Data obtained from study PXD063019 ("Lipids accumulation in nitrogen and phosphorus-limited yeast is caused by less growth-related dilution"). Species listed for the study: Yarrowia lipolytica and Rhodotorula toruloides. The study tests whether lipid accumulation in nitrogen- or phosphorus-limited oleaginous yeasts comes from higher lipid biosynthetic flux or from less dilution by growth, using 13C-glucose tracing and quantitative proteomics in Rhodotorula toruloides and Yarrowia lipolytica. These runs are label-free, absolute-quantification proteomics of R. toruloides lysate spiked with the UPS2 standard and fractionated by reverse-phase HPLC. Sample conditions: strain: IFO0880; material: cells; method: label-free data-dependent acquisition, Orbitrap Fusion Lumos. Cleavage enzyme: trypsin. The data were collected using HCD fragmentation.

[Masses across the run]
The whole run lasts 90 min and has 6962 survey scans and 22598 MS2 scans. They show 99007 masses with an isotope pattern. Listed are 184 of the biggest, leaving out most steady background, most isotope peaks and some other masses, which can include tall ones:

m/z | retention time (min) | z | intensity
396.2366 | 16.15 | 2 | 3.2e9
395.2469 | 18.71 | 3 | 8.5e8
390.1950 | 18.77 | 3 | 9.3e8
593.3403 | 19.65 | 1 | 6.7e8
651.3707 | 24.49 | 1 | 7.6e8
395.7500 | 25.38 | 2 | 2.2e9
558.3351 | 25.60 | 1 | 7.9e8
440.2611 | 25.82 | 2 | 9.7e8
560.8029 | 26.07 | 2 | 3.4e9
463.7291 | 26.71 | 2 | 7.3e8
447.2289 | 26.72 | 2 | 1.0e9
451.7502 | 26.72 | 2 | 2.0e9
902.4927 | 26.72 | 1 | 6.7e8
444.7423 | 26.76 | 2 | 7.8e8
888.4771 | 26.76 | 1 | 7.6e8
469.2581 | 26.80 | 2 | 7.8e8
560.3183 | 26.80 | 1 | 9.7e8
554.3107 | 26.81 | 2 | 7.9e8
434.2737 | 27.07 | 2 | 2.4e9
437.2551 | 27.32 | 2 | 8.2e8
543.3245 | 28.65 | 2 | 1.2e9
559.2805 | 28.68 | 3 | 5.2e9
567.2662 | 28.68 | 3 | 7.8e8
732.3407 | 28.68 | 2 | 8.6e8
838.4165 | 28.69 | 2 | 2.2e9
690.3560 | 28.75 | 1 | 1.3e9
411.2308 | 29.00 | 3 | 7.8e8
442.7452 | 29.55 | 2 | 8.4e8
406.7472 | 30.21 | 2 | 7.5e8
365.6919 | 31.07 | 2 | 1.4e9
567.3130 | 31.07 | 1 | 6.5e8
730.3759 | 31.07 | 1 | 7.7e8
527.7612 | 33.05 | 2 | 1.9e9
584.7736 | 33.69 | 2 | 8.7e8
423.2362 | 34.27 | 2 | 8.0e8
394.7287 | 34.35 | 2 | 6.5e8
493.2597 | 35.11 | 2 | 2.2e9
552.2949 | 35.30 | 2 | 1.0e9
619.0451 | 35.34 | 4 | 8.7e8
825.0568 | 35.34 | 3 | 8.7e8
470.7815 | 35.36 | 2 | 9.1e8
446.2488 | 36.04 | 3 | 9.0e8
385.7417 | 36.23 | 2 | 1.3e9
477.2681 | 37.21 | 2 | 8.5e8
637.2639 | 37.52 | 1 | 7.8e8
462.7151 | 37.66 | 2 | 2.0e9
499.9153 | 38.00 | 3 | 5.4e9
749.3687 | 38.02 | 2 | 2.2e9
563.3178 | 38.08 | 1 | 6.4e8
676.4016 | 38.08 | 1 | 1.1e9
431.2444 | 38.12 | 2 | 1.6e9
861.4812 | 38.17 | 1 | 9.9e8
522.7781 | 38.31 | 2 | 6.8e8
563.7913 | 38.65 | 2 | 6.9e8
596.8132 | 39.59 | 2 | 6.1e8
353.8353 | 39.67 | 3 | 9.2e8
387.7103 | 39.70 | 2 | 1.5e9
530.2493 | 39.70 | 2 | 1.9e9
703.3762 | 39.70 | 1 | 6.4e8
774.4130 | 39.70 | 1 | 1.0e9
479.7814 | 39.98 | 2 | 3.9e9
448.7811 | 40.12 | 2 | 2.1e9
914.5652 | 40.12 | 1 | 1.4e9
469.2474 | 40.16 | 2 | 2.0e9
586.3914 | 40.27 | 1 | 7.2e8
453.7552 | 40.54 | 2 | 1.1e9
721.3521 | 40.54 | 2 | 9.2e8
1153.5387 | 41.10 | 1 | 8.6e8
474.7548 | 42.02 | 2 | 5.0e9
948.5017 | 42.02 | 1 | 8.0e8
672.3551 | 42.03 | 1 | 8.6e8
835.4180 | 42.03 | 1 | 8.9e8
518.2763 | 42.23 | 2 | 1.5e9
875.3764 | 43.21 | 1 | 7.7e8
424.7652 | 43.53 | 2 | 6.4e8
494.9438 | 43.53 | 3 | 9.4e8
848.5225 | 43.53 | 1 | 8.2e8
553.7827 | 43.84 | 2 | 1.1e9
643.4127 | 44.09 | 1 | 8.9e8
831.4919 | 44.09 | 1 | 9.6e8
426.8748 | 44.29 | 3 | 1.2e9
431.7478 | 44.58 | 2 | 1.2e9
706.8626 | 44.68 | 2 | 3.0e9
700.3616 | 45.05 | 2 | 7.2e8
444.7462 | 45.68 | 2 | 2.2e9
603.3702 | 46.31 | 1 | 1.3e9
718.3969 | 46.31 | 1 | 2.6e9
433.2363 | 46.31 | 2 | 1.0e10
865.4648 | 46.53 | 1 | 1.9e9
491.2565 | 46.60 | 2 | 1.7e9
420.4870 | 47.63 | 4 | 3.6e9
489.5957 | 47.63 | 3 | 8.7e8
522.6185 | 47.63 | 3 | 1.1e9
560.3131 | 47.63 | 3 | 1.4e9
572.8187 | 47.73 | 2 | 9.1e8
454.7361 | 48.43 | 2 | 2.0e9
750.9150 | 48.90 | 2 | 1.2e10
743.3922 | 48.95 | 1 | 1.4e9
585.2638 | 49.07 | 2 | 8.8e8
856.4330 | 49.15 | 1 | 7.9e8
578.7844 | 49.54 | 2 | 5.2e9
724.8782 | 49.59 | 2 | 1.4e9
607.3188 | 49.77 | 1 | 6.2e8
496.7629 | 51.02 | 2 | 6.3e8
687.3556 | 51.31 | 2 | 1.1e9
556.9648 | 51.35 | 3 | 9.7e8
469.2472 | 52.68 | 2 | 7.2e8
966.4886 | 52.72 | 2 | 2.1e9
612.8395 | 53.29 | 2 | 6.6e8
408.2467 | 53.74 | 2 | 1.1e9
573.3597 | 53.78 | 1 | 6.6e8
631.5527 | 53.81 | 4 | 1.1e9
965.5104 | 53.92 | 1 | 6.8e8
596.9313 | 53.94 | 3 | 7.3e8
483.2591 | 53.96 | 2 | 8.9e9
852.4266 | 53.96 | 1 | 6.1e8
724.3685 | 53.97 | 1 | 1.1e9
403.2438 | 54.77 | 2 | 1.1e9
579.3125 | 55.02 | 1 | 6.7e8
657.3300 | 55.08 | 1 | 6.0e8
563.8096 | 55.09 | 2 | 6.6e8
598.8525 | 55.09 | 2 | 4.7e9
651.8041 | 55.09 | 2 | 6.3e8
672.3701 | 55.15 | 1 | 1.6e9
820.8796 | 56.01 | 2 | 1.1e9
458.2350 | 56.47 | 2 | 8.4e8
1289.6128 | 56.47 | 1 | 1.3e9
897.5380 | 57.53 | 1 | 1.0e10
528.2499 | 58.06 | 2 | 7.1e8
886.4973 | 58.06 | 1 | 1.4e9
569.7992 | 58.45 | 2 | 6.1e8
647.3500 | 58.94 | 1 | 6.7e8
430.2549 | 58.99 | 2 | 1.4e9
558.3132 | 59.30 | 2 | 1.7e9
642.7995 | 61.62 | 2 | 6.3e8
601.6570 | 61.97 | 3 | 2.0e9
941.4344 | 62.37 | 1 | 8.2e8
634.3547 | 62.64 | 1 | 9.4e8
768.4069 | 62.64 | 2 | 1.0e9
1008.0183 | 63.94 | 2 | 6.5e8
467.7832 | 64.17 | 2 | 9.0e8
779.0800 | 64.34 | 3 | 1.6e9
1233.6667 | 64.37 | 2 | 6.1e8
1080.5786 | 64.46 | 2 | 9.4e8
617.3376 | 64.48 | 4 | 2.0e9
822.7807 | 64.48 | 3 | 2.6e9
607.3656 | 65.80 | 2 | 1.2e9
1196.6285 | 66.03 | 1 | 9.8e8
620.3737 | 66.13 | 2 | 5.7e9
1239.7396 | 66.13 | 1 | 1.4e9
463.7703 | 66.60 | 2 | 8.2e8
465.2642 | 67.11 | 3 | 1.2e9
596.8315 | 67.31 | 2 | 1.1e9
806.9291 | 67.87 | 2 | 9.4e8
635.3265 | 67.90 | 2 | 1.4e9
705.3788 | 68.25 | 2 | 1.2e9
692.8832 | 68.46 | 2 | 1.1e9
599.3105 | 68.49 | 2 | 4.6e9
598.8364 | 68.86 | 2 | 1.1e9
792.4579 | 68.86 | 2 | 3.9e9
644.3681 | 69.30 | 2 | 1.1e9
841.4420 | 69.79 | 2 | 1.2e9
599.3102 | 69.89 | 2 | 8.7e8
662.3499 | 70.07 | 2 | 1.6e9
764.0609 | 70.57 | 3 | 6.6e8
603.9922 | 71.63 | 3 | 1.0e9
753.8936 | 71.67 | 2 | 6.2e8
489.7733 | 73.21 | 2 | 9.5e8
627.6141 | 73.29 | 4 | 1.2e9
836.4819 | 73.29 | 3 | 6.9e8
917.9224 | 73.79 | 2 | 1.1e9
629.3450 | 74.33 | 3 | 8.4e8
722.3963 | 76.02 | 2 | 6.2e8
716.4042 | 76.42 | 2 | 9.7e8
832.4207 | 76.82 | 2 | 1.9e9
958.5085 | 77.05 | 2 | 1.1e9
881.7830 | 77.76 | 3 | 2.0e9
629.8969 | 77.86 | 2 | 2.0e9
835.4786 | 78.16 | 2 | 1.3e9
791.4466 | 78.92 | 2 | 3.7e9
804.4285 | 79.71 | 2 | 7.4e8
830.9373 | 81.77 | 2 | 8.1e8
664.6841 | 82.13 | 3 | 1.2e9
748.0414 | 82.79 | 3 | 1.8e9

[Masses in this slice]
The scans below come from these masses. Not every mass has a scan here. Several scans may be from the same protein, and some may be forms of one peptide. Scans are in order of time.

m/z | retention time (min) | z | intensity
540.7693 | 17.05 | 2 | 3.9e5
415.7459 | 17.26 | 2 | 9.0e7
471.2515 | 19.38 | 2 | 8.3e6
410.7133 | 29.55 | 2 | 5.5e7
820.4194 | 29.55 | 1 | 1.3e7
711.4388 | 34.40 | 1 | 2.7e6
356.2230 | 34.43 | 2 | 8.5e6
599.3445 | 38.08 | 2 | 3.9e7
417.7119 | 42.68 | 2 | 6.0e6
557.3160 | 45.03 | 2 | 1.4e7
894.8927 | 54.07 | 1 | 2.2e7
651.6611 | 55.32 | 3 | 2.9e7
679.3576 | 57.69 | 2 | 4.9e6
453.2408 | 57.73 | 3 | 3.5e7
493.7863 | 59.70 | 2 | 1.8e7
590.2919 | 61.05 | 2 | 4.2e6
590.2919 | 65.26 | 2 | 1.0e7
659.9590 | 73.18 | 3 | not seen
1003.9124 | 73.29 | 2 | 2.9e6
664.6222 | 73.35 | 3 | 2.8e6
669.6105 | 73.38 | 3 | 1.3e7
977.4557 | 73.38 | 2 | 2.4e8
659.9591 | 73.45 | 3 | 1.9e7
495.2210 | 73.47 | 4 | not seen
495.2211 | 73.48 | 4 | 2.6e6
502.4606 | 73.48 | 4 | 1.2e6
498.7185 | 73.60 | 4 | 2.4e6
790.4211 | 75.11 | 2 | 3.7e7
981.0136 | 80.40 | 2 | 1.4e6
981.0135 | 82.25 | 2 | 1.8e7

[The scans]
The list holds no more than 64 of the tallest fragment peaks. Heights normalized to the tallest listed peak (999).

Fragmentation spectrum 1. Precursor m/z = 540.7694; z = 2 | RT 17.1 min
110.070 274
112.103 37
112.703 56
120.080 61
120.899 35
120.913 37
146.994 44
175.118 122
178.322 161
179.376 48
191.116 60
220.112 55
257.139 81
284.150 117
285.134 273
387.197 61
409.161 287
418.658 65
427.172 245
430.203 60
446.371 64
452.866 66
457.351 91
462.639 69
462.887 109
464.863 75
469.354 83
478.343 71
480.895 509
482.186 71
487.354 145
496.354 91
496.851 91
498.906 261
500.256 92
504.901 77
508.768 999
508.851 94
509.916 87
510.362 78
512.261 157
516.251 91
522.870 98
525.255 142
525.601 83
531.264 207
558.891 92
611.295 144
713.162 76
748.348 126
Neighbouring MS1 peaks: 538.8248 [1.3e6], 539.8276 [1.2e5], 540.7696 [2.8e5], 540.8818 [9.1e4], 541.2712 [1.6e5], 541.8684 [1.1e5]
Peptide: no confident match

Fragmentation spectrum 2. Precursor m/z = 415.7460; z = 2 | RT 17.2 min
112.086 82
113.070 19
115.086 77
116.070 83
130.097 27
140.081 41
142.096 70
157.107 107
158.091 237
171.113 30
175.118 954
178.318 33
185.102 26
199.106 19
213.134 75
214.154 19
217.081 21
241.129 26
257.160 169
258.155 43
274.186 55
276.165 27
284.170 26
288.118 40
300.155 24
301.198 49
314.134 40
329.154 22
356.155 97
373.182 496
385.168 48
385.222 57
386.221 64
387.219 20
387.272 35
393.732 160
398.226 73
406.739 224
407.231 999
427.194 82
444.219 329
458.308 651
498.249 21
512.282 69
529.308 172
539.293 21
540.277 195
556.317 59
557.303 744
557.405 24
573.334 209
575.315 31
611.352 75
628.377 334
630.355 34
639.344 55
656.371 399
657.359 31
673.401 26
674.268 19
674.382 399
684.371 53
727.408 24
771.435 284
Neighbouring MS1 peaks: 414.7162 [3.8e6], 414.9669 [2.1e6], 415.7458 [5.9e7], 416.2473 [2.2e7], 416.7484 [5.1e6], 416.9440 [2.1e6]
Peptide: RTDALVR (98%)
Peak annotations:
| m/z | ion |
|---|---|
| 112.09 | Imm-R-NH3 |
| 157.11 | y1-H2O |
| 158.09 | y1-NH3 |
| 175.12 | y1 |
| 217.08 | internal TD |
| 241.13 | b2-NH3 |
| 257.16 | y2-NH3 |
| 258.16 | b2 |
| 274.19 | y2 |
| 288.12 | internal TDA |
| 300.16 | internal DAL |
| 356.16 | b3-NH3 |
| 373.18 | b3 |
| 387.27 | y3 |
| 406.74 | prec-H2O++ |
| 407.23 | prec-NH3++ |
| 427.19 | b4-NH3 |
| 444.22 | b4 |
| 458.31 | y4 |
| 529.31 | a5 |
| 539.29 | b5-H2O |
| 540.28 | b5-NH3 |
| 557.30 | b5 |
| 573.33 | y5 |
| 628.38 | a6 |
| 639.34 | b6-NH3 |
| 656.37 | b6 |
| 657.36 | y6-NH3 |
| 674.38 | y6 |

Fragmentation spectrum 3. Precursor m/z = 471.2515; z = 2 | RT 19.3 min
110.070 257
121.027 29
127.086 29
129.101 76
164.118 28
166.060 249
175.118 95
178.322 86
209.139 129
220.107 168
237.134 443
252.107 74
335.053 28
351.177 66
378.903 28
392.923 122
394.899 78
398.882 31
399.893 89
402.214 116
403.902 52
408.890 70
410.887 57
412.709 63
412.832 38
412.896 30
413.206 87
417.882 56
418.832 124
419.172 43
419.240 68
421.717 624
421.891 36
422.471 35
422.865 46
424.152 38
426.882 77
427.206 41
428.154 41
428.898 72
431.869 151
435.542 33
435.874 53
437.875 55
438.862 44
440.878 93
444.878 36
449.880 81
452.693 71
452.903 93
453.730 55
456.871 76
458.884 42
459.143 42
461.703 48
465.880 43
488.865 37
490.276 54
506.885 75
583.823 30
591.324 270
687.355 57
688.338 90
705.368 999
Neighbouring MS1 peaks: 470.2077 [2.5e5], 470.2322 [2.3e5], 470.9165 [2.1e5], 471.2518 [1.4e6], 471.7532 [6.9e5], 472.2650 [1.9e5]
Peptide: VHNTAPFR (95%)
Peak annotations:
| m/z | ion |
|---|---|
| 110.07 | Imm-H |
| 175.12 | y1 |
| 209.14 | a2 |
| 237.13 | b2 |
| 252.11 | internal HN |
| 351.18 | b3 |
| 402.21 | y3-NH3 |
| 412.71 | y7-H2O++ |
| 413.21 | y7-NH3++ |
| 419.24 | y3 |
| 421.72 | y7++ |
| 490.28 | y4 |
| 591.32 | y5 |
| 687.36 | y6-H2O |
| 688.34 | y6-NH3 |
| 705.37 | y6 |

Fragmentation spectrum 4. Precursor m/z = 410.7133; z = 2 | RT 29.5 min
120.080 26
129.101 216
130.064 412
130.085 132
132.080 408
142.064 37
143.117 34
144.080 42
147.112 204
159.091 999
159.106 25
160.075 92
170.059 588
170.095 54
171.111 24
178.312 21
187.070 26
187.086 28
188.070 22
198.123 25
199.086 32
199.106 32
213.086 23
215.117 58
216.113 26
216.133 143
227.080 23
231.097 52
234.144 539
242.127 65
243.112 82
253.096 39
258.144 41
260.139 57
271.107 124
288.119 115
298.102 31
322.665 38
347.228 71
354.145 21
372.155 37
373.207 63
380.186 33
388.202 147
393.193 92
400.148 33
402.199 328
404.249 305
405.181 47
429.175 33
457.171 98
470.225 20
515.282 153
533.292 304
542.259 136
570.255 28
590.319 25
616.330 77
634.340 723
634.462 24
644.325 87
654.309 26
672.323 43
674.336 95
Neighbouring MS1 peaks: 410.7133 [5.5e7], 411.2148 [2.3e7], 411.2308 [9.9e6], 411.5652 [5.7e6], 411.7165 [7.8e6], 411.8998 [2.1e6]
Peptide: WTEGLSK (98%)
Peak annotations:
| m/z | ion |
|---|---|
| 129.10 | y1-H2O |
| 130.09 | y1-NH3 |
| 143.12 | internal GL-CO |
| 147.11 | y1 |
| 159.09 | Imm-W |
| 171.11 | internal GL |
| 187.07 | internal EG |
| 213.09 | internal TE-H2O |
| 216.13 | y2-H2O |
| 231.10 | internal TE |
| 234.14 | y2 |
| 258.14 | y5-H2O++ |
| 260.14 | a2 |
| 288.12 | internal TEG |
| 347.23 | y3 |
| 402.20 | prec-NH3++ |
| 404.25 | y4 |
| 515.28 | y5-H2O |
| 533.29 | y5 |
| 616.33 | y6-H2O |
| 634.34 | y6 |

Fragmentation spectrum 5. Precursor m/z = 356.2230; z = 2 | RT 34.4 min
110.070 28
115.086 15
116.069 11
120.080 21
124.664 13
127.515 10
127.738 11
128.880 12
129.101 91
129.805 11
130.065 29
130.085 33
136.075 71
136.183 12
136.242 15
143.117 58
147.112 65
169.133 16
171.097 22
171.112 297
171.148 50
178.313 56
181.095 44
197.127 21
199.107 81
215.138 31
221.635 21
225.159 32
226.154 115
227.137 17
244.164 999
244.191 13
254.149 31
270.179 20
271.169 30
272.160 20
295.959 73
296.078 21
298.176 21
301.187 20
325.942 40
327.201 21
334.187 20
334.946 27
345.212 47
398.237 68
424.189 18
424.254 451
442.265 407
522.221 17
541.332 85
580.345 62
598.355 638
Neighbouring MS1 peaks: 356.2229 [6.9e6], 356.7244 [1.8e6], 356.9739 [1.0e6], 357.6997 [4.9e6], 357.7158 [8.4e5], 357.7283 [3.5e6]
Peptide: IGVPTPK (99%)
Peak annotations:
| m/z | ion |
|---|---|
| 129.10 | y1-H2O |
| 130.09 | y1-NH3 |
| 143.12 | a2 |
| 147.11 | y1 |
| 169.13 | internal VP-CO |
| 171.11 | b2 |
| 181.10 | internal PT-H2O |
| 197.13 | internal VP |
| 199.11 | internal PT |
| 221.64 | y4++ |
| 226.15 | y2-H2O |
| 227.14 | y2-NH3 |
| 244.16 | y2 |
| 254.15 | internal GVP |
| 270.18 | b3 |
| 271.17 | y5++ |
| 298.18 | internal VPT |
| 327.20 | y3-H2O |
| 345.21 | y3 |
| 424.25 | y4-H2O |
| 442.27 | y4 |
| 541.33 | y5 |
| 580.35 | y6-H2O |
| 598.36 | y6 |

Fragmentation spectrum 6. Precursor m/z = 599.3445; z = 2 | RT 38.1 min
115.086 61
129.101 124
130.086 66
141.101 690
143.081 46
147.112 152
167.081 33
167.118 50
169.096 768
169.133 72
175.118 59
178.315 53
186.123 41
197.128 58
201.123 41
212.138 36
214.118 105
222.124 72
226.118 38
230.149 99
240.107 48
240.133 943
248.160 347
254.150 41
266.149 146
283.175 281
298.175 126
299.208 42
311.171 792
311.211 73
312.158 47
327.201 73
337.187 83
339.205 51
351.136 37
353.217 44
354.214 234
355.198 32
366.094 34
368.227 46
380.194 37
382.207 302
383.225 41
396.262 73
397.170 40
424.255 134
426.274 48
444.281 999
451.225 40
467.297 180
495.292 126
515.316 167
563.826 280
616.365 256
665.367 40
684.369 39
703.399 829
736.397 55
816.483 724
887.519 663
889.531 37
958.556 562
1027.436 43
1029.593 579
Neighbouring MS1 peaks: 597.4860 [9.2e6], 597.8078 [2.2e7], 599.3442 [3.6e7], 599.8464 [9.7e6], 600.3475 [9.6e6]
Peptide: APAAALSTAPVTK (99%)
Peak annotations:
| m/z | ion |
|---|---|
| 115.09 | internal AA-CO |
| 129.10 | y1-H2O |
| 130.09 | y1-NH3 |
| 141.10 | a2 |
| 143.08 | internal AA |
| 147.11 | y1 |
| 169.10 | b2 |
| 169.13 | internal PV-CO |
| 197.13 | internal PV |
| 201.12 | internal LS |
| 212.14 | a3 |
| 214.12 | internal AAA |
| 222.12 | b3-H2O |
| 230.15 | y2-H2O |
| 240.13 | b3 |
| 248.16 | y2 |
| 283.18 | a4 |
| 298.18 | internal PVT |
| 311.17 | b4 |
| 327.20 | internal AAAL |
| 354.21 | a5 |
| 382.21 | b5 |
| 424.26 | internal PAAAL |
| 426.27 | y4-H2O |
| 444.28 | y4 |
| 467.30 | a6 |
| 495.29 | b6 |
| 515.32 | y5 |
| 563.83 | y12++ |
| 616.37 | y6 |
| 665.37 | b8-H2O |
| 703.40 | y7 |
| 736.40 | b9-H2O |
| 816.48 | y8 |
| 887.52 | y9 |
| 958.56 | y10 |
| 1029.59 | y11 |

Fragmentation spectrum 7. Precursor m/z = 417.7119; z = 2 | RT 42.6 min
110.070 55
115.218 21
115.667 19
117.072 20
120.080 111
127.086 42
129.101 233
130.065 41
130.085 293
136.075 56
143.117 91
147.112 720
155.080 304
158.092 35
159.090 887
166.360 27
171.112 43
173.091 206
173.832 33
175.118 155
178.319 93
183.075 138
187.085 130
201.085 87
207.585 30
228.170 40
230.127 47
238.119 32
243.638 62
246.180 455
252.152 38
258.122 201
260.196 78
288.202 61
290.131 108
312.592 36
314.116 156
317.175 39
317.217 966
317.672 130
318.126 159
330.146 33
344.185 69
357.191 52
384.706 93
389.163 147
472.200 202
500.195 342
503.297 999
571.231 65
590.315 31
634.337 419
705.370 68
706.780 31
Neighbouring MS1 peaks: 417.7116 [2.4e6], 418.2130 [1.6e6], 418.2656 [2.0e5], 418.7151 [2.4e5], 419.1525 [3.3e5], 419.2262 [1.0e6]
Peptide: EAMWAVK (99%)
Peak annotations:
| m/z | ion |
|---|---|
| 129.10 | y1-H2O |
| 130.09 | y1-NH3 |
| 143.12 | internal AV-CO |
| 147.11 | y1 |
| 159.09 | Imm-W |
| 171.11 | internal AV |
| 173.09 | a2 |
| 183.08 | b2-H2O |
| 201.09 | b2 |
| 228.17 | y2-H2O |
| 230.13 | internal WA-CO |
| 243.64 | y4-NH3++ |
| 246.18 | y2 |
| 252.15 | y4++ |
| 258.12 | internal WA |
| 290.13 | internal MW-CO |
| 314.12 | b3-H2O |
| 317.22 | y3 |
| 317.67 | y5++ |
| 318.13 | internal MW |
| 357.19 | internal WAV |
| 389.16 | internal AMW |
| 500.20 | b4-H2O |
| 503.30 | y4 |
| 571.23 | b5-H2O |
| 634.34 | y5 |
| 705.37 | y6 |

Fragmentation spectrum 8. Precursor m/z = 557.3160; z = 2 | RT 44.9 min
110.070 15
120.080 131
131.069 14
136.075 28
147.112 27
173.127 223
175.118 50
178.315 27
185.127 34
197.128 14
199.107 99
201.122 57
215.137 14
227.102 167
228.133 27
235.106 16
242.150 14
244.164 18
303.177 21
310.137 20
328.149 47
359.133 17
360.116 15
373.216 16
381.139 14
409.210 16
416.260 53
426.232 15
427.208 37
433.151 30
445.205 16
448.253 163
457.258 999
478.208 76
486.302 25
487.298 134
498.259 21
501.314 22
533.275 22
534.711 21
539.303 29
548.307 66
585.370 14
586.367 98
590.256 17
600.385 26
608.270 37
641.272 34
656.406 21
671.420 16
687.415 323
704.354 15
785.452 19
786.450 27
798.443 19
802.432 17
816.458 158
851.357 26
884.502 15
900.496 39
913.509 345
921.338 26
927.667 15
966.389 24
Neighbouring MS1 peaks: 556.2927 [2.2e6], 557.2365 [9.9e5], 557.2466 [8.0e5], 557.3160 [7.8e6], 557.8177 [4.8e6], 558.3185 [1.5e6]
Peptide: QTVEAVLPTR (90%)
Peak annotations:
| m/z | ion |
|---|---|
| 175.12 | y1 |
| 373.22 | y3 |
| 486.30 | y4 |
| 548.31 | prec-H2O++ |
| 585.37 | y5 |
| 656.41 | y6 |
| 785.45 | y7 |
| 884.50 | y8 |

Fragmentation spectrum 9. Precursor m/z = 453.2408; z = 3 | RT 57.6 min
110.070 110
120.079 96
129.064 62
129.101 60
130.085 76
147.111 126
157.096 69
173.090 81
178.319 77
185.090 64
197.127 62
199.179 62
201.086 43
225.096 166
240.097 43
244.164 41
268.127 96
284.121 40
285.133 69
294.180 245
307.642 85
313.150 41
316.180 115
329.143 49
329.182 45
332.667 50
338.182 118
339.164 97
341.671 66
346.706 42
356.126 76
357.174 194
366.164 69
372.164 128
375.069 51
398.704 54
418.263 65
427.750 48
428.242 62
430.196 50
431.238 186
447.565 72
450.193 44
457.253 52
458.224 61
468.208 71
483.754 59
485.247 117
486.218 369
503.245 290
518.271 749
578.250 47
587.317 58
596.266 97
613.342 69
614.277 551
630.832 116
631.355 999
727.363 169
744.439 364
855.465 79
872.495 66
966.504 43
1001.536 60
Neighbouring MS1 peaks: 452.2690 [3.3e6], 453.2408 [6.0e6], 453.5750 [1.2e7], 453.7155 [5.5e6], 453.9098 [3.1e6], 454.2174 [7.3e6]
Peptide: PSTAEQIISHFK (99%)
Peak annotations:
| m/z | ion |
|---|---|
| 110.07 | Imm-H |
| 120.08 | Imm-F |
| 129.10 | y1-H2O |
| 130.09 | y1-NH3 |
| 147.11 | y1 |
| 157.10 | a2 |
| 173.09 | internal TA |
| 185.09 | b2 |
| 201.09 | internal AE |
| 225.10 | internal SH |
| 268.13 | b3-H2O |
| 285.13 | internal HF |
| 294.18 | y2 |
| 316.18 | y5++ |
| 329.14 | internal AEQ |
| 329.18 | a4 |
| 338.18 | internal ISH |
| 339.16 | b4-H2O |
| 357.17 | b4 |
| 372.16 | internal SHF |
| 427.75 | y7-H2O++ |
| 428.24 | y7-NH3++ |
| 431.24 | y3 |
| 447.57 | prec-NH3+++ |
| 458.22 | a5 |
| 468.21 | b5-H2O |
| 485.25 | internal ISHF |
| 486.22 | b5 |
| 518.27 | y4 |
| 587.32 | y10++ |
| 596.27 | b6-H2O |
| 613.34 | y5-H2O |
| 614.28 | b6 |
| 630.83 | y11++ |
| 631.36 | y5 |
| 727.36 | b7 |
| 744.44 | y6 |
| 855.47 | y7-NH3 |
| 872.50 | y7 |
| 1001.54 | y8 |

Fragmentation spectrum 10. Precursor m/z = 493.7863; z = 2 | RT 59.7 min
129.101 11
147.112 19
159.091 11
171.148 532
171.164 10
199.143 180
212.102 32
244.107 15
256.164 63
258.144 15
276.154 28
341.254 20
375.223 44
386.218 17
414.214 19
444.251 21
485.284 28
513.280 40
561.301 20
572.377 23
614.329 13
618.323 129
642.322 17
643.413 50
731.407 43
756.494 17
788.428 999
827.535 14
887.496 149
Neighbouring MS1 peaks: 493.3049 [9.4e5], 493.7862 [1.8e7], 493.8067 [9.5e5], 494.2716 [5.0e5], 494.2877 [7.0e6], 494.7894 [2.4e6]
Peptide: VVGLGWVEK (99%)
Peak annotations:
| m/z | ion |
|---|---|
| 129.10 | y1-H2O |
| 147.11 | y1 |
| 159.09 | Imm-W |
| 171.15 | a2 |
| 199.14 | b2 |
| 244.11 | internal GW |
| 256.16 | b3 |
| 258.14 | y2-H2O |
| 276.15 | y2 |
| 375.22 | y3 |
| 414.21 | internal GLGW |
| 444.25 | y8++ |
| 561.30 | y4 |
| 618.32 | y5 |
| 731.41 | y6 |
| 788.43 | y7 |
| 887.50 | y8 |
Looks chimeric with: ASALAALQLK, 2+, precursor 493.30. Ions: y5 572.38, y6 643.41, y7 756.49, y8 827.54

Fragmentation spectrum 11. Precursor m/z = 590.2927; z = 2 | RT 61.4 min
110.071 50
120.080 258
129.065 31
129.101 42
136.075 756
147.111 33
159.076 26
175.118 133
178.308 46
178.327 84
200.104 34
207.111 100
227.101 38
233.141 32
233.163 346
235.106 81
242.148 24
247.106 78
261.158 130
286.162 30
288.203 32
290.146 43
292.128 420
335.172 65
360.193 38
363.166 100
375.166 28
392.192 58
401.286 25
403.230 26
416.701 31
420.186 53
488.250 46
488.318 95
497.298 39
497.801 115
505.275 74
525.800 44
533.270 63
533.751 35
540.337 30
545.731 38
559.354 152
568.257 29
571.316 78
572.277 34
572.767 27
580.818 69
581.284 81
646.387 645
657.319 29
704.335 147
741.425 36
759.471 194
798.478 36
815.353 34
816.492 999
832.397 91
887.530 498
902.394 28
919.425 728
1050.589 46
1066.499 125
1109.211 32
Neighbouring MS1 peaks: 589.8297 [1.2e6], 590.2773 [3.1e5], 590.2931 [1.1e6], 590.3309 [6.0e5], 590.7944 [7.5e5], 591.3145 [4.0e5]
Peptide: LFSQDWLDR (98%)
Peak annotations:
| m/z | ion |
|---|---|
| 120.08 | Imm-F |
| 175.12 | y1 |
| 233.16 | a2 |
| 261.16 | b2 |
| 290.15 | y2 |
| 403.23 | y3 |
| 416.70 | y6++ |
| 533.75 | y8++ |
| 572.28 | y4-NH3 |
| 581.28 | prec-H2O++ |
| 704.34 | y5 |
| 832.40 | y6 |
| 902.39 | y7-NH3 |
| 919.43 | y7 |
| 1066.50 | y8 |
Looks chimeric with: GAYAGLSASILR, 2+, precursor 589.83. Ions: b2 129.07, y2 288.20, b3 292.13, b4 363.17, y3 401.29, b5 420.19, y4 488.32, b6 533.27, y5 559.35, y6 646.39, y7 759.47, y8 816.49, y9 887.53, y10 1050.59

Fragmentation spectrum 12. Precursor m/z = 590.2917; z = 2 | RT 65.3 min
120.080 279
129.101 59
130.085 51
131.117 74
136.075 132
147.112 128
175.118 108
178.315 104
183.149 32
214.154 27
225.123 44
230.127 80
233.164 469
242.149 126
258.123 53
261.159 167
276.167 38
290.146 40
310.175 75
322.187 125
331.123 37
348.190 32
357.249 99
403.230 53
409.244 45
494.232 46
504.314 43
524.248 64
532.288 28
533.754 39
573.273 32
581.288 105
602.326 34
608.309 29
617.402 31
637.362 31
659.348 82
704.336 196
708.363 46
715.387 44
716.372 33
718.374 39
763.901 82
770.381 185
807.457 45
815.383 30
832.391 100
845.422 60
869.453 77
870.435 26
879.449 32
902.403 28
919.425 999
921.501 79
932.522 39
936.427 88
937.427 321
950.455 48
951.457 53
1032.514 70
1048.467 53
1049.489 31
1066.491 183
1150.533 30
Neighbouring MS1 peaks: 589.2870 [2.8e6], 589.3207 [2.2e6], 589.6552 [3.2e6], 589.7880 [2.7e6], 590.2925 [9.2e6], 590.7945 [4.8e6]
Same precursor as scan 11, but 4 min later. The peaks in common include scan 11's y1, y2, y3, y5, y6, y7, y8 and y8++.
Peptide: LFSQDWLDR (95%)
Peak annotations:
| m/z | ion |
|---|---|
| 120.08 | Imm-F |
| 175.12 | y1 |
| 233.16 | a2 |
| 261.16 | b2 |
| 290.15 | y2 |
| 331.12 | internal SQD |
| 348.19 | b3 |
| 403.23 | y3 |
| 533.75 | y8++ |
| 573.27 | b5-H2O |
| 581.29 | prec-H2O++ |
| 704.34 | y5 |
| 832.39 | y6 |
| 902.40 | y7-NH3 |
| 919.43 | y7 |
| 1048.47 | y8-H2O |
| 1066.49 | y8 |
Looks chimeric with: VREFTTTDAQLFPIK, 3+, precursor 589.32. Ions: y1 147.11, y3 357.25, y4 504.31, b4 532.29, y5 617.40, b8 950.46

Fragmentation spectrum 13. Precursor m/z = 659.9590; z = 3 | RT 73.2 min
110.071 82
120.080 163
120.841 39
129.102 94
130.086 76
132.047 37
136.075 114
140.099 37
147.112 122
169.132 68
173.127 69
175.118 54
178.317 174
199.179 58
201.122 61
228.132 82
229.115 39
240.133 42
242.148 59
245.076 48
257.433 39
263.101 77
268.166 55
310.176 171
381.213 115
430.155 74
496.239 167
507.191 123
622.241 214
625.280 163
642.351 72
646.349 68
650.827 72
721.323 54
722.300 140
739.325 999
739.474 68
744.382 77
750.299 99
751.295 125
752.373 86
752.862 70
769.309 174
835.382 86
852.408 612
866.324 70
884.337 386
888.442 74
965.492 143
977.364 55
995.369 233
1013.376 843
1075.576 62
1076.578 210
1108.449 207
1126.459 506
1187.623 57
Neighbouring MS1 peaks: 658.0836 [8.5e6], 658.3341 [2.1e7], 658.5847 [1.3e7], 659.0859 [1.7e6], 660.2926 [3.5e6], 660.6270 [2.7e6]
Peptide: LSNPGEFDELLNEDAYK with an aluminium ion in place of three protons (+23.958 Da); the site is not settled (90%)
Peak annotations:
| m/z | ion |
|---|---|
| 120.08 | Imm-F |
| 129.10 | y1-H2O |
| 130.09 | y1-NH3 |
| 136.08 | Imm-Y |
| 147.11 | y1 |
| 173.13 | a2 |
| 201.12 | b2 |
| 228.13 | internal LN |
| 245.08 | internal DE |
| 263.10 | internal FD |
| 310.18 | y2 |
| 381.21 | y3 |
| 430.16 | internal NEDA |
| 496.24 | y4 |
| 622.24 | b6 |
| 625.28 | y5 |
| 722.30 | y6-NH3 |
| 739.33 | y6 |
| 751.30 | b7-H2O |
| 769.31 | b7 |
| 835.38 | y7-NH3 |
| 852.41 | y7 |
| 866.32 | b8-H2O |
| 884.34 | b8 |
| 965.49 | y8 |
| 995.37 | b9-H2O |
| 1013.38 | b9 |
| 1108.45 | b10-H2O |
| 1126.46 | b10 |

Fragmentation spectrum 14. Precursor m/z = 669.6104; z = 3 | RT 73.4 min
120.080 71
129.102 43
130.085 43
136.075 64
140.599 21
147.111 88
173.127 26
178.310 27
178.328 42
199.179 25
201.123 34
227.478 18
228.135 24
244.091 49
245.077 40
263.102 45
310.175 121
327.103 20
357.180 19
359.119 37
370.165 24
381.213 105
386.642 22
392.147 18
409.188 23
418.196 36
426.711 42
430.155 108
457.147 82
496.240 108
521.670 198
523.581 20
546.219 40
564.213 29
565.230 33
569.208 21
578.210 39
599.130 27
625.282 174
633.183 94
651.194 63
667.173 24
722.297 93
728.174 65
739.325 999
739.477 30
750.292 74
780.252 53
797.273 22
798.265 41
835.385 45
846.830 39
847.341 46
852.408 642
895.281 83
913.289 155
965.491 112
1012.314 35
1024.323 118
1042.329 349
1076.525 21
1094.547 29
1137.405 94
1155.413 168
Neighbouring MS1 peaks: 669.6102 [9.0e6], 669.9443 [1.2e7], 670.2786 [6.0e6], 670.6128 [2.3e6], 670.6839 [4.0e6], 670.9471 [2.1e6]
Relative to scan 13, this peptide measures about 28.95 Da heavier. Recurring here: scan 13's y1, y2, y3, y4, y5, y6, y7 and y8. Moved by the same mass: scan 13's b6 to 651.19, b7 to 798.27, b8 to 913.29, b9 to 1042.33, b10 to 1155.41.
Peptide: LSNPGEFDELLNEDAYK, carrying an iron(III) ion in place of three protons (+52.911 Da) at an undetermined site (90%)
Peak annotations:
| m/z | ion |
|---|---|
| 120.08 | Imm-F |
| 129.10 | y1-H2O |
| 130.09 | y1-NH3 |
| 136.08 | Imm-Y |
| 147.11 | y1 |
| 173.13 | a2 |
| 201.12 | b2 |
| 228.14 | internal LN |
| 244.09 | internal NE |
| 245.08 | internal DE |
| 263.10 | internal FD |
| 310.18 | y2 |
| 359.12 | internal NED |
| 370.17 | y6++ |
| 381.21 | y3 |
| 392.15 | internal FDE |
| 418.20 | y7-NH3++ |
| 426.71 | y7++ |
| 430.16 | internal NEDA |
| 496.24 | y4 |
| 599.13 | internal PGE(fe)FD |
| 625.28 | y5 |
| 633.18 | b6-H2O |
| 651.19 | b6 |
| 722.30 | y6-NH3 |
| 728.17 | internal PGE(fe)FDE |
| 739.33 | y6 |
| 780.25 | b7-H2O |
| 798.27 | b7 |
| 835.39 | y7-NH3 |
| 846.83 | y14++ |
| 852.41 | y7 |
| 895.28 | b8-H2O |
| 913.29 | b8 |
| 965.49 | y8 |
| 1024.32 | b9-H2O |
| 1042.33 | b9 |
| 1076.53 | y9-H2O |
| 1137.41 | b10-H2O |
| 1155.41 | b10 |

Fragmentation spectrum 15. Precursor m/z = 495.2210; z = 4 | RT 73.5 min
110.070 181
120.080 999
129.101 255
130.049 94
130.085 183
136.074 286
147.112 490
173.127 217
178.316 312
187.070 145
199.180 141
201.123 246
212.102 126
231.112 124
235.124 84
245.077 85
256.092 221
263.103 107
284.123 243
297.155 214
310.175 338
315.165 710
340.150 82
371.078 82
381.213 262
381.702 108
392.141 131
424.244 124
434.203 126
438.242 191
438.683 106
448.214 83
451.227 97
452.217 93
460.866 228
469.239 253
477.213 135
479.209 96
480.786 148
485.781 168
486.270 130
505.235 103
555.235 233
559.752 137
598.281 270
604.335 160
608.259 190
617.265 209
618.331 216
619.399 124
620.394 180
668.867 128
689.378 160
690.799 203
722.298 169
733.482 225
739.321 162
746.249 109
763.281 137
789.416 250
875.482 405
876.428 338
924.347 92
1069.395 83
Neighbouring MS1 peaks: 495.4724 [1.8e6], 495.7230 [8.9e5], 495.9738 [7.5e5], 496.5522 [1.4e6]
The same neutral mass as scan 13, at another charge and at about the same time. A modification may sit on another residue here, which would move the fragments between the two sites. The peaks in common include that scan's b2, y1, y2, y3 and y6.
Peptide: LSNPGEFDELLNEDAYK with an aluminium ion in place of three protons (+23.958 Da); the site is not settled (90%)
Peak annotations:
| m/z | ion |
|---|---|
| 120.08 | Imm-F |
| 129.10 | y1-H2O |
| 130.09 | y1-NH3 |
| 136.07 | Imm-Y |
| 147.11 | y1 |
| 173.13 | a2 |
| 187.07 | internal GE |
| 201.12 | b2 |
| 212.10 | internal NP |
| 245.08 | internal ED |
| 263.10 | internal FD |
| 284.12 | internal PGE |
| 297.16 | b3-H2O |
| 310.18 | y2 |
| 315.17 | b3 |
| 381.21 | y3 |
| 392.14 | internal EFD |
| 451.23 | b5-H2O |
| 452.22 | b5-NH3 |
| 469.24 | b5 |
| 479.21 | y4-NH3 |
| 559.75 | y9++ |
| 598.28 | b6 |
| 608.26 | y5-NH3 |
| 617.27 | y10++ |
| 690.80 | y11++ |
| 722.30 | y6-NH3 |
| 739.32 | y6 |

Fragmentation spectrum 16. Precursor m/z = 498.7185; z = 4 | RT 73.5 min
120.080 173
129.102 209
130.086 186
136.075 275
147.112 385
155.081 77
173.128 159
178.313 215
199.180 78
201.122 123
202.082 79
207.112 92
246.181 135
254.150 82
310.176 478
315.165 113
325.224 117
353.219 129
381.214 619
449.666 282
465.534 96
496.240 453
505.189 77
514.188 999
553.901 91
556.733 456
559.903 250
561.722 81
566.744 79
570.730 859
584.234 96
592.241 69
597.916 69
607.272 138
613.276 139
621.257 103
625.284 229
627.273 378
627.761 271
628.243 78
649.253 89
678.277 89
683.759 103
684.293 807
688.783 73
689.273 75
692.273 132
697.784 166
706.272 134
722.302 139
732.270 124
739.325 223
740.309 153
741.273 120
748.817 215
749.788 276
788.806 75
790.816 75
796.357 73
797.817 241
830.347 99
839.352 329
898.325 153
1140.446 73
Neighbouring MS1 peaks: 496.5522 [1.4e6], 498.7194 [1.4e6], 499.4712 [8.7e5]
Compared with scan 13, the neutral mass is about 13.99 Da heavier. Recurring here: scan 13's b2, y1, y2, y3, y4, y5 and y6. Shifted by that mass: scan 13's b8 to 898.33, b10 to 1140.45.
Peptide: LSNPGEFDELLNEDAYK + a calcium ion in place of two protons (+37.947 Da) (site open) (90%)
Peak annotations:
| m/z | ion |
|---|---|
| 120.08 | Imm-F |
| 129.10 | y1-H2O |
| 130.09 | y1-NH3 |
| 136.08 | Imm-Y |
| 147.11 | y1 |
| 173.13 | a2 |
| 201.12 | b2 |
| 310.18 | y2 |
| 315.17 | b3 |
| 381.21 | y3 |
| 496.24 | y4 |
| 607.27 | y5-H2O |
| 625.28 | y5 |
| 688.78 | y11-H2O++ |
| 689.27 | y11-NH3++ |
| 697.78 | y11++ |
| 722.30 | y6-NH3 |
| 739.33 | y6 |
| 790.82 | y13++ |
| 830.35 | y14-H2O++ |
| 839.35 | y14++ |
| 898.33 | b8 |
| 1140.45 | b10 |

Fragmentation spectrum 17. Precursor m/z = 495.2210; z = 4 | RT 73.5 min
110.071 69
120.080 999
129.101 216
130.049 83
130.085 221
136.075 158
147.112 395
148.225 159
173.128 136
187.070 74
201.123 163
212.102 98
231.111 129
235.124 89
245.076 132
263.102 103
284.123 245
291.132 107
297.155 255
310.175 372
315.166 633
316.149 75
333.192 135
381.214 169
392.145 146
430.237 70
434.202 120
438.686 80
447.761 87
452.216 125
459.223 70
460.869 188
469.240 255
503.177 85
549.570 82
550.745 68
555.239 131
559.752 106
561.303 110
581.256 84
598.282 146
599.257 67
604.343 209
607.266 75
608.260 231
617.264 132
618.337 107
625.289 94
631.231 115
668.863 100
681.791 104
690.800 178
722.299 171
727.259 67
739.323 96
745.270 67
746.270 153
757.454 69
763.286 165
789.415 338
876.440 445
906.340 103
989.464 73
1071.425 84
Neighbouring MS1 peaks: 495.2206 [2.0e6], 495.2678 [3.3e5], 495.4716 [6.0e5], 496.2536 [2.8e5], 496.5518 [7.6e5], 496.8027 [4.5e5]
Same neutral mass and time as scan 15, whose b5, b6, y2, y3, y6, y9++, y10++ and y11++ recur. So this is probably the same peptide, although on its own this scan gives no match.
Peptide: unknown

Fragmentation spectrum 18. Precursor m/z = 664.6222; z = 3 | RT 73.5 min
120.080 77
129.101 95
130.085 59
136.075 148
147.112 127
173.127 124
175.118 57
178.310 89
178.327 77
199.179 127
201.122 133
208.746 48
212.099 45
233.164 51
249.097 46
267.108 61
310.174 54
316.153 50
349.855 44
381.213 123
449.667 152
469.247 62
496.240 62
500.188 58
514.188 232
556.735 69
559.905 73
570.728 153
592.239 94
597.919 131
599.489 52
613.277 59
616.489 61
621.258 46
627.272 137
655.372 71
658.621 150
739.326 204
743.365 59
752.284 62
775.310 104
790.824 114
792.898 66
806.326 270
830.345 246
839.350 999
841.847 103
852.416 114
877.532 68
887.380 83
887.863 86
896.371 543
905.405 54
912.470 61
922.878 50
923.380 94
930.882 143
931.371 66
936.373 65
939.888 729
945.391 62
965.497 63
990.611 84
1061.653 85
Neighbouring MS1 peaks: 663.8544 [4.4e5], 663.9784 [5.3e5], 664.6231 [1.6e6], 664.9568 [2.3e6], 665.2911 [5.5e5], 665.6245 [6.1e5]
The same neutral mass as scan 16, in a different charge state and at about the same time. A modification may sit on another residue here, which would move the fragments between the two sites. Shared peaks include that scan's b2, y1, y2, y3, y4, y6, y13++ and y14++.
Peptide: LSNPGEFDELLNEDAYK with a calcium ion in place of two protons (+37.947 Da); the site is not settled (90%)
Peak annotations:
| m/z | ion |
|---|---|
| 120.08 | Imm-F |
| 129.10 | y1-H2O |
| 130.09 | y1-NH3 |
| 136.08 | Imm-Y |
| 147.11 | y1 |
| 173.13 | a2 |
| 201.12 | b2 |
| 310.17 | y2 |
| 381.21 | y3 |
| 496.24 | y4 |
| 559.91 | y14+++ |
| 597.92 | y15+++ |
| 658.62 | prec-H2O+++ |
| 739.33 | y6 |
| 790.82 | y13++ |
| 830.35 | y14-H2O++ |
| 839.35 | y14++ |
| 852.42 | y7 |
| 887.86 | y15-NH3++ |
| 896.37 | y15++ |
| 930.88 | y16-H2O++ |
| 931.37 | y16-NH3++ |
| 939.89 | y16++ |
| 965.50 | y8 |

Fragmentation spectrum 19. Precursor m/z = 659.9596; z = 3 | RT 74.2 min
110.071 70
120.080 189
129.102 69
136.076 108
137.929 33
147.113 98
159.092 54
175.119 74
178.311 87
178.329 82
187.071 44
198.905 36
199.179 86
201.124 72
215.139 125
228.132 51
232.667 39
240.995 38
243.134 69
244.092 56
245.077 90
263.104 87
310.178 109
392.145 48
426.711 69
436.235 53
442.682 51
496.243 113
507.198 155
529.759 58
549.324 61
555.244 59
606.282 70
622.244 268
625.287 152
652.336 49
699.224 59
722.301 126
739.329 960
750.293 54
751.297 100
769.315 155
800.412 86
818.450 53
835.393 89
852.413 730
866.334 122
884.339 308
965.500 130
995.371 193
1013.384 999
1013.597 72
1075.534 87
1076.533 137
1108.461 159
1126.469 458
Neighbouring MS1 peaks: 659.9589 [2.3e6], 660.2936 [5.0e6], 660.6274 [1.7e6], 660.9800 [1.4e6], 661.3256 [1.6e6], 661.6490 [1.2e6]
Same precursor as scan 13. Recurring here: that scan's b10, y1, y2, y4, y5, y6, y7 and y8.
Peptide: LSNPGEFDELLNEDAYK plus an aluminium ion in place of three protons (+23.958 Da), site not determined (90%)
Peak annotations:
| m/z | ion |
|---|---|
| 120.08 | Imm-F |
| 129.10 | y1-H2O |
| 136.08 | Imm-Y |
| 147.11 | y1 |
| 187.07 | internal DA |
| 201.12 | b2 |
| 215.14 | internal EL-CO |
| 243.13 | internal EL |
| 244.09 | internal NE |
| 245.08 | internal DE |
| 263.10 | internal FD |
| 310.18 | y2 |
| 392.15 | internal FDE |
| 426.71 | y7++ |
| 496.24 | y4 |
| 555.24 | y14+++ |
| 622.24 | b6 |
| 625.29 | y5 |
| 699.22 | internal PGE(al)FDE |
| 722.30 | y6-NH3 |
| 739.33 | y6 |
| 751.30 | b7-H2O |
| 769.32 | b7 |
| 835.39 | y7-NH3 |
| 852.41 | y7 |
| 866.33 | b8-H2O |
| 884.34 | b8 |
| 965.50 | y8 |
| 995.37 | b9-H2O |
| 1013.38 | b9 |
| 1076.53 | y9-H2O |
| 1108.46 | b10-H2O |
| 1126.47 | b10 |

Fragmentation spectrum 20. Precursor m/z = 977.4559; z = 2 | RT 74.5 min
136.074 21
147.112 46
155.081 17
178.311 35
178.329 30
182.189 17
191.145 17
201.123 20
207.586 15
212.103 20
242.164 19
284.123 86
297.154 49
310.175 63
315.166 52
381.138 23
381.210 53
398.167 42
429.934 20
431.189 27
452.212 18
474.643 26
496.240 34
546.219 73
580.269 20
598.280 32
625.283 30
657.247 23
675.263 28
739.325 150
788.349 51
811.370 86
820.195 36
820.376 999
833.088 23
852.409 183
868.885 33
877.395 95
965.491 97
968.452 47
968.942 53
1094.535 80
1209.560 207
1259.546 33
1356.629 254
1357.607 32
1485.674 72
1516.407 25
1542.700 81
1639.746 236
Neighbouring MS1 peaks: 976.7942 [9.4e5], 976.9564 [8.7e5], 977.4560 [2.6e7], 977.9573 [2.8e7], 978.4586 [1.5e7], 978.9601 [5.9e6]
Against scan 15, the neutral mass is about 23.96 Da lighter. The peaks in common include scan 15's b2, b3, b6, y1, y2, y3 and y6.
Peptide: LSNPGEFDELLNEDAYK (99%)
Peak annotations:
| m/z | ion |
|---|---|
| 136.07 | Imm-Y |
| 147.11 | y1 |
| 155.08 | internal PG |
| 201.12 | b2 |
| 212.10 | internal NP |
| 284.12 | internal PGE |
| 297.15 | b3-H2O |
| 310.18 | y2 |
| 315.17 | b3 |
| 381.21 | y3 |
| 398.17 | internal NPGE |
| 431.19 | internal PGEF |
| 452.21 | b5-NH3 |
| 496.24 | y4 |
| 546.22 | internal PGEFD |
| 580.27 | b6-H2O |
| 598.28 | b6 |
| 625.28 | y5 |
| 675.26 | internal PGEFDE |
| 739.33 | y6 |
| 811.37 | y14-H2O++ |
| 820.38 | y14++ |
| 852.41 | y7 |
| 868.89 | y15-NH3++ |
| 877.40 | y15++ |
| 965.49 | y8 |
| 968.45 | prec-H2O++ |
| 968.94 | prec-NH3++ |
| 1094.54 | y9 |
| 1209.56 | y10 |
| 1356.63 | y11 |
| 1485.67 | y12 |
| 1542.70 | y13 |
| 1639.75 | y14 |

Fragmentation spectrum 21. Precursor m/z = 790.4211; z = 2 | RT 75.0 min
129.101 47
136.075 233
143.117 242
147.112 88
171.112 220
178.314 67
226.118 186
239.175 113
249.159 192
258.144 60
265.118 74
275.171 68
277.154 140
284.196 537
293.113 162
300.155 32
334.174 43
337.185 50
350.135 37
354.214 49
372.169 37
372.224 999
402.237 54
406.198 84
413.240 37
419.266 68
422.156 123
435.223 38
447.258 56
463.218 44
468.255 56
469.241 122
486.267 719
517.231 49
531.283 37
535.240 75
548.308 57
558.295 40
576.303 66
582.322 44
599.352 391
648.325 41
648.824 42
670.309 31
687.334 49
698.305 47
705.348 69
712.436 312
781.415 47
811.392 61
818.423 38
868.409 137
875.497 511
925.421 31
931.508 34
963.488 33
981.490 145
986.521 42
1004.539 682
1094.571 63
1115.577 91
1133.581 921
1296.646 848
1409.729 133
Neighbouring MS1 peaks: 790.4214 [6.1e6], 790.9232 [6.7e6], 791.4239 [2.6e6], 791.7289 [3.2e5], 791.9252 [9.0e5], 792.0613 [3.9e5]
Peptide: GLLYEEYLLNPQK (99%)
Peak annotations:
| m/z | ion |
|---|---|
| 129.10 | y1-H2O |
| 136.08 | Imm-Y |
| 143.12 | a2 |
| 147.11 | y1 |
| 171.11 | b2 |
| 226.12 | internal PQ |
| 249.16 | internal LY-CO |
| 258.14 | y2-NH3 |
| 265.12 | internal YE-CO |
| 275.17 | y2 |
| 277.15 | internal LY |
| 284.20 | b3 |
| 293.11 | internal YE |
| 354.21 | y3-H2O |
| 372.22 | y3 |
| 406.20 | internal LYE |
| 419.27 | a4 |
| 422.16 | internal YEE |
| 447.26 | b4 |
| 468.26 | y4-H2O |
| 469.24 | y4-NH3 |
| 486.27 | y4 |
| 535.24 | internal LYEE |
| 548.31 | a5 |
| 558.30 | b5-H2O |
| 576.30 | b5 |
| 582.32 | y5-NH3 |
| 599.35 | y5 |
| 648.82 | y10++ |
| 687.33 | b6-H2O |
| 705.35 | b6 |
| 712.44 | y6 |
| 781.42 | prec-H2O++ |
| 868.41 | b7 |
| 875.50 | y7 |
| 963.49 | b8-H2O |
| 981.49 | b8 |
| 986.52 | y8-H2O |
| 1004.54 | y8 |
| 1094.57 | b9 |
| 1115.58 | y9-H2O |
| 1133.58 | y9 |
| 1296.65 | y10 |
| 1409.73 | y11 |

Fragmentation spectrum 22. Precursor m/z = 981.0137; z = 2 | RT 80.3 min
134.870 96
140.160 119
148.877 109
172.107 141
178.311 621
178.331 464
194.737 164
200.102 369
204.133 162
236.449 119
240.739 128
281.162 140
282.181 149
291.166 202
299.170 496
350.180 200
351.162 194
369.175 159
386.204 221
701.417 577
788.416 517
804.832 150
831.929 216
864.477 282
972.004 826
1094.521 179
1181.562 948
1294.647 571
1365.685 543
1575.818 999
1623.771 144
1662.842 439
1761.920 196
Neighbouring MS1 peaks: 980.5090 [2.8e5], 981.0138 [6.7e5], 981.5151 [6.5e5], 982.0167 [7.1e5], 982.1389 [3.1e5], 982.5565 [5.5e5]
Peptide: QAVSPLALSDDYPSLLSGK (99%)
Peak annotations:
| m/z | ion |
|---|---|
| 172.11 | a2 |
| 200.10 | b2 |
| 204.13 | y2 |
| 281.16 | b3-H2O |
| 282.18 | internal PLA |
| 291.17 | y3 |
| 299.17 | b3 |
| 369.18 | b4-NH3 |
| 386.20 | b4 |
| 701.42 | y7 |
| 788.42 | y15++ |
| 831.93 | y16++ |
| 864.48 | y8 |
| 972.00 | prec-H2O++ |
| 1094.52 | y10 |
| 1181.56 | y11 |
| 1294.65 | y12 |
| 1365.69 | y13 |
| 1575.82 | y15 |
| 1662.84 | y16 |
| 1761.92 | y17 |

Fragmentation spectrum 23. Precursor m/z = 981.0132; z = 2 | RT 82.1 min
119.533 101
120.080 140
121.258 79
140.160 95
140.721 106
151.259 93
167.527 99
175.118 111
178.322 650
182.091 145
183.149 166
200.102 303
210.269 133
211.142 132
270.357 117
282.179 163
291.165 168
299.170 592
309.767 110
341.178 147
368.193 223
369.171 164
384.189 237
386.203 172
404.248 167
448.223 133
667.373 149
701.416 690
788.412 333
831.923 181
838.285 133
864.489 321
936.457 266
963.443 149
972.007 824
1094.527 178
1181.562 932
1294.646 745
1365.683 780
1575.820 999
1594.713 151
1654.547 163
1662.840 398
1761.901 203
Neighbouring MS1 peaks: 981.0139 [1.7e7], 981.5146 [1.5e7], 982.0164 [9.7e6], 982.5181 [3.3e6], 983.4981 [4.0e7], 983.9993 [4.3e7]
Same precursor as scan 22, but 2 min later. Recurring here: scan 22's y11, y12, y13, y15, y15++, y16, y16++ and y17.
Peptide: QAVSPLALSDDYPSLLSGK (99%)
Peak annotations:
| m/z | ion |
|---|---|
| 182.09 | b2-H2O |
| 183.15 | internal PL-CO |
| 200.10 | b2 |
| 211.14 | internal PL |
| 282.18 | internal PLA |
| 291.17 | y3 |
| 299.17 | b3 |
| 368.19 | b4-H2O |
| 369.17 | b4-NH3 |
| 386.20 | b4 |
| 404.25 | y4 |
| 667.37 | b7 |
| 701.42 | y7 |
| 788.41 | y15++ |
| 831.92 | y16++ |
| 972.01 | prec-H2O++ |
| 1094.53 | y10 |
| 1181.56 | y11 |
| 1294.65 | y12 |
| 1365.68 | y13 |
| 1575.82 | y15 |
| 1662.84 | y16 |
| 1761.90 | y17 |

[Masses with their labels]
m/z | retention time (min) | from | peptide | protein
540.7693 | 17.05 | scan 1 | not assigned | -
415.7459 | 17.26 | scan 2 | RTDALVR | RHTO0S05e03752g1_1 (A0A061ATH2)
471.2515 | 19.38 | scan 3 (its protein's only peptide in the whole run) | VHNTAPFR | 3-oxoacyl-[acyl-carrier protein] reductase (A0A511KM25) (rests on one peptide)
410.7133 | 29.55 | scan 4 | WTEGLSK | RHTO0S25e01750g1_1 (A0A061BMX3)
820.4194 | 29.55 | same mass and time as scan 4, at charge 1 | WTEGLSK | RHTO0S25e01750g1_1 (A0A061BMX3)
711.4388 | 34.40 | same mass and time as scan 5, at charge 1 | IGVPTPK | Inositol hexakisphosphate and diphosphoinositol-pentakisphosphate kinase (A0A2T0A0H9)
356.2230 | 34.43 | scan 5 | IGVPTPK | Inositol hexakisphosphate and diphosphoinositol-pentakisphosphate kinase (A0A2T0A0H9)
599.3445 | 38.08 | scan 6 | APAAALSTAPVTK | RRM domain-containing protein (A0A0K3CEX8)
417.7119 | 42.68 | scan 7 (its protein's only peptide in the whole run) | EAMWAVK | RHTO0S08e03884g1_1 (A0A061B6Z3) (rests on one peptide)
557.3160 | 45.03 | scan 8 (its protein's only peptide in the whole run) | QTVEAVLPTR | BY PROTMAP: gi|472584913|gb|EMS22488.1| fungal specific transcription factor [Rhodosporidium toruloides NP11] gi|647400951|emb|CDR46826.1| RHTO0S13e02300g1_1 [Rhodosporidium toruloides] (A0A0K3CRX2) (rests on one peptide)
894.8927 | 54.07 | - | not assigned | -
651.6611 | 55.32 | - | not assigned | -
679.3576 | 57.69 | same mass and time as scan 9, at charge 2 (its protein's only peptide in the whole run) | PSTAEQIISHFK | Putative tRNA (cytidine(32)/guanosine(34)-2'-O)-methyltransferase (A0A0K3CNC7) (rests on one peptide)
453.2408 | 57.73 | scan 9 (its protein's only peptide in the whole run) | PSTAEQIISHFK | Putative tRNA (cytidine(32)/guanosine(34)-2'-O)-methyltransferase (A0A0K3CNC7) (rests on one peptide)
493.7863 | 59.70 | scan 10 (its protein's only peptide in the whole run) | VVGLGWVEK | Phospholipid/glycerol acyltransferase domain-containing protein (A0A2T0A4C3) (rests on one peptide)
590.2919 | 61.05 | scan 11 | LFSQDWLDR | RHTO0S25e01750g1_1 (A0A061BMX3)
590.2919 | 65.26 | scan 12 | LFSQDWLDR | RHTO0S25e01750g1_1 (A0A061BMX3)
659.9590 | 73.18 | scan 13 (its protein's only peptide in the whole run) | LSNPGEFDELLNEDAYK with an aluminium ion in place of three protons (+23.958 Da) (unlocalised) | Glycine cleavage system H protein (A0A511KI00) (rests on one peptide)
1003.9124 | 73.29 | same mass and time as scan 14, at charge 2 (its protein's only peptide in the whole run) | LSNPGEFDELLNEDAYK + an iron(III) ion in place of three protons (+52.911 Da) (site open) | Glycine cleavage system H protein (A0A511KI00) (rests on one peptide)
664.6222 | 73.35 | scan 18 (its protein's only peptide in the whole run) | LSNPGEFDELLNEDAYK, carrying a calcium ion in place of two protons (+37.947 Da) at an undetermined site | Glycine cleavage system H protein (A0A511KI00) (rests on one peptide)
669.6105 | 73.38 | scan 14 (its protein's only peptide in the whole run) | LSNPGEFDELLNEDAYK with an iron(III) ion in place of three protons (+52.911 Da); the site is not settled | Glycine cleavage system H protein (A0A511KI00) (rests on one peptide)
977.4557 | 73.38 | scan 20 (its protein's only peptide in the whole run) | LSNPGEFDELLNEDAYK | Glycine cleavage system H protein (A0A511KI00) (rests on one peptide)
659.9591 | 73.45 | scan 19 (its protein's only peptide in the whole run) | LSNPGEFDELLNEDAYK, carrying an aluminium ion in place of three protons (+23.958 Da) at an undetermined site | Glycine cleavage system H protein (A0A511KI00) (rests on one peptide)
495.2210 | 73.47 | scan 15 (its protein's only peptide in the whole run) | LSNPGEFDELLNEDAYK, carrying an aluminium ion in place of three protons (+23.958 Da) at an undetermined site | Glycine cleavage system H protein (A0A511KI00) (rests on one peptide)
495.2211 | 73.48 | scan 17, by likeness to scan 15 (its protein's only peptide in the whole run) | LSNPGEFDELLNEDAYK plus an aluminium ion in place of three protons (+23.958 Da), site not determined | Glycine cleavage system H protein (A0A511KI00) (rests on one peptide)
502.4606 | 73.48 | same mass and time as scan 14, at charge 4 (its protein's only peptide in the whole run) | LSNPGEFDELLNEDAYK + an iron(III) ion in place of three protons (+52.911 Da) (site open) | Glycine cleavage system H protein (A0A511KI00) (rests on one peptide)
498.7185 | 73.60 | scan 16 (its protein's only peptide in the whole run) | LSNPGEFDELLNEDAYK and a calcium ion in place of two protons (+37.947 Da), position not fixed by the fragments | Glycine cleavage system H protein (A0A511KI00) (rests on one peptide)
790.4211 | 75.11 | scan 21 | GLLYEEYLLNPQK | RHTO0S05e03752g1_1 (A0A061ATH2)
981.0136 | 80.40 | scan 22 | QAVSPLALSDDYPSLLSGK | RHTO0S05e03752g1_1 (A0A061ATH2)
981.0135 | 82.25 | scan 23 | QAVSPLALSDDYPSLLSGK | RHTO0S05e03752g1_1 (A0A061ATH2)

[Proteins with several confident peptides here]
- Scans 2, 21, 22 and 23: 3 peptides of RHTO0S05e03752g1_1 (RHTO0S_05e03752g, A0A061ATH2). These scans cover residues 93-99, 328-340 and 393-411 of its 602 residues.
- Scans 4, 11 and 12: 2 peptides of RHTO0S25e01750g1_1 (RHTO0S_25e01750g, A0A061BMX3). These scans cover residues 125-131 and 426-434 of its 921 residues.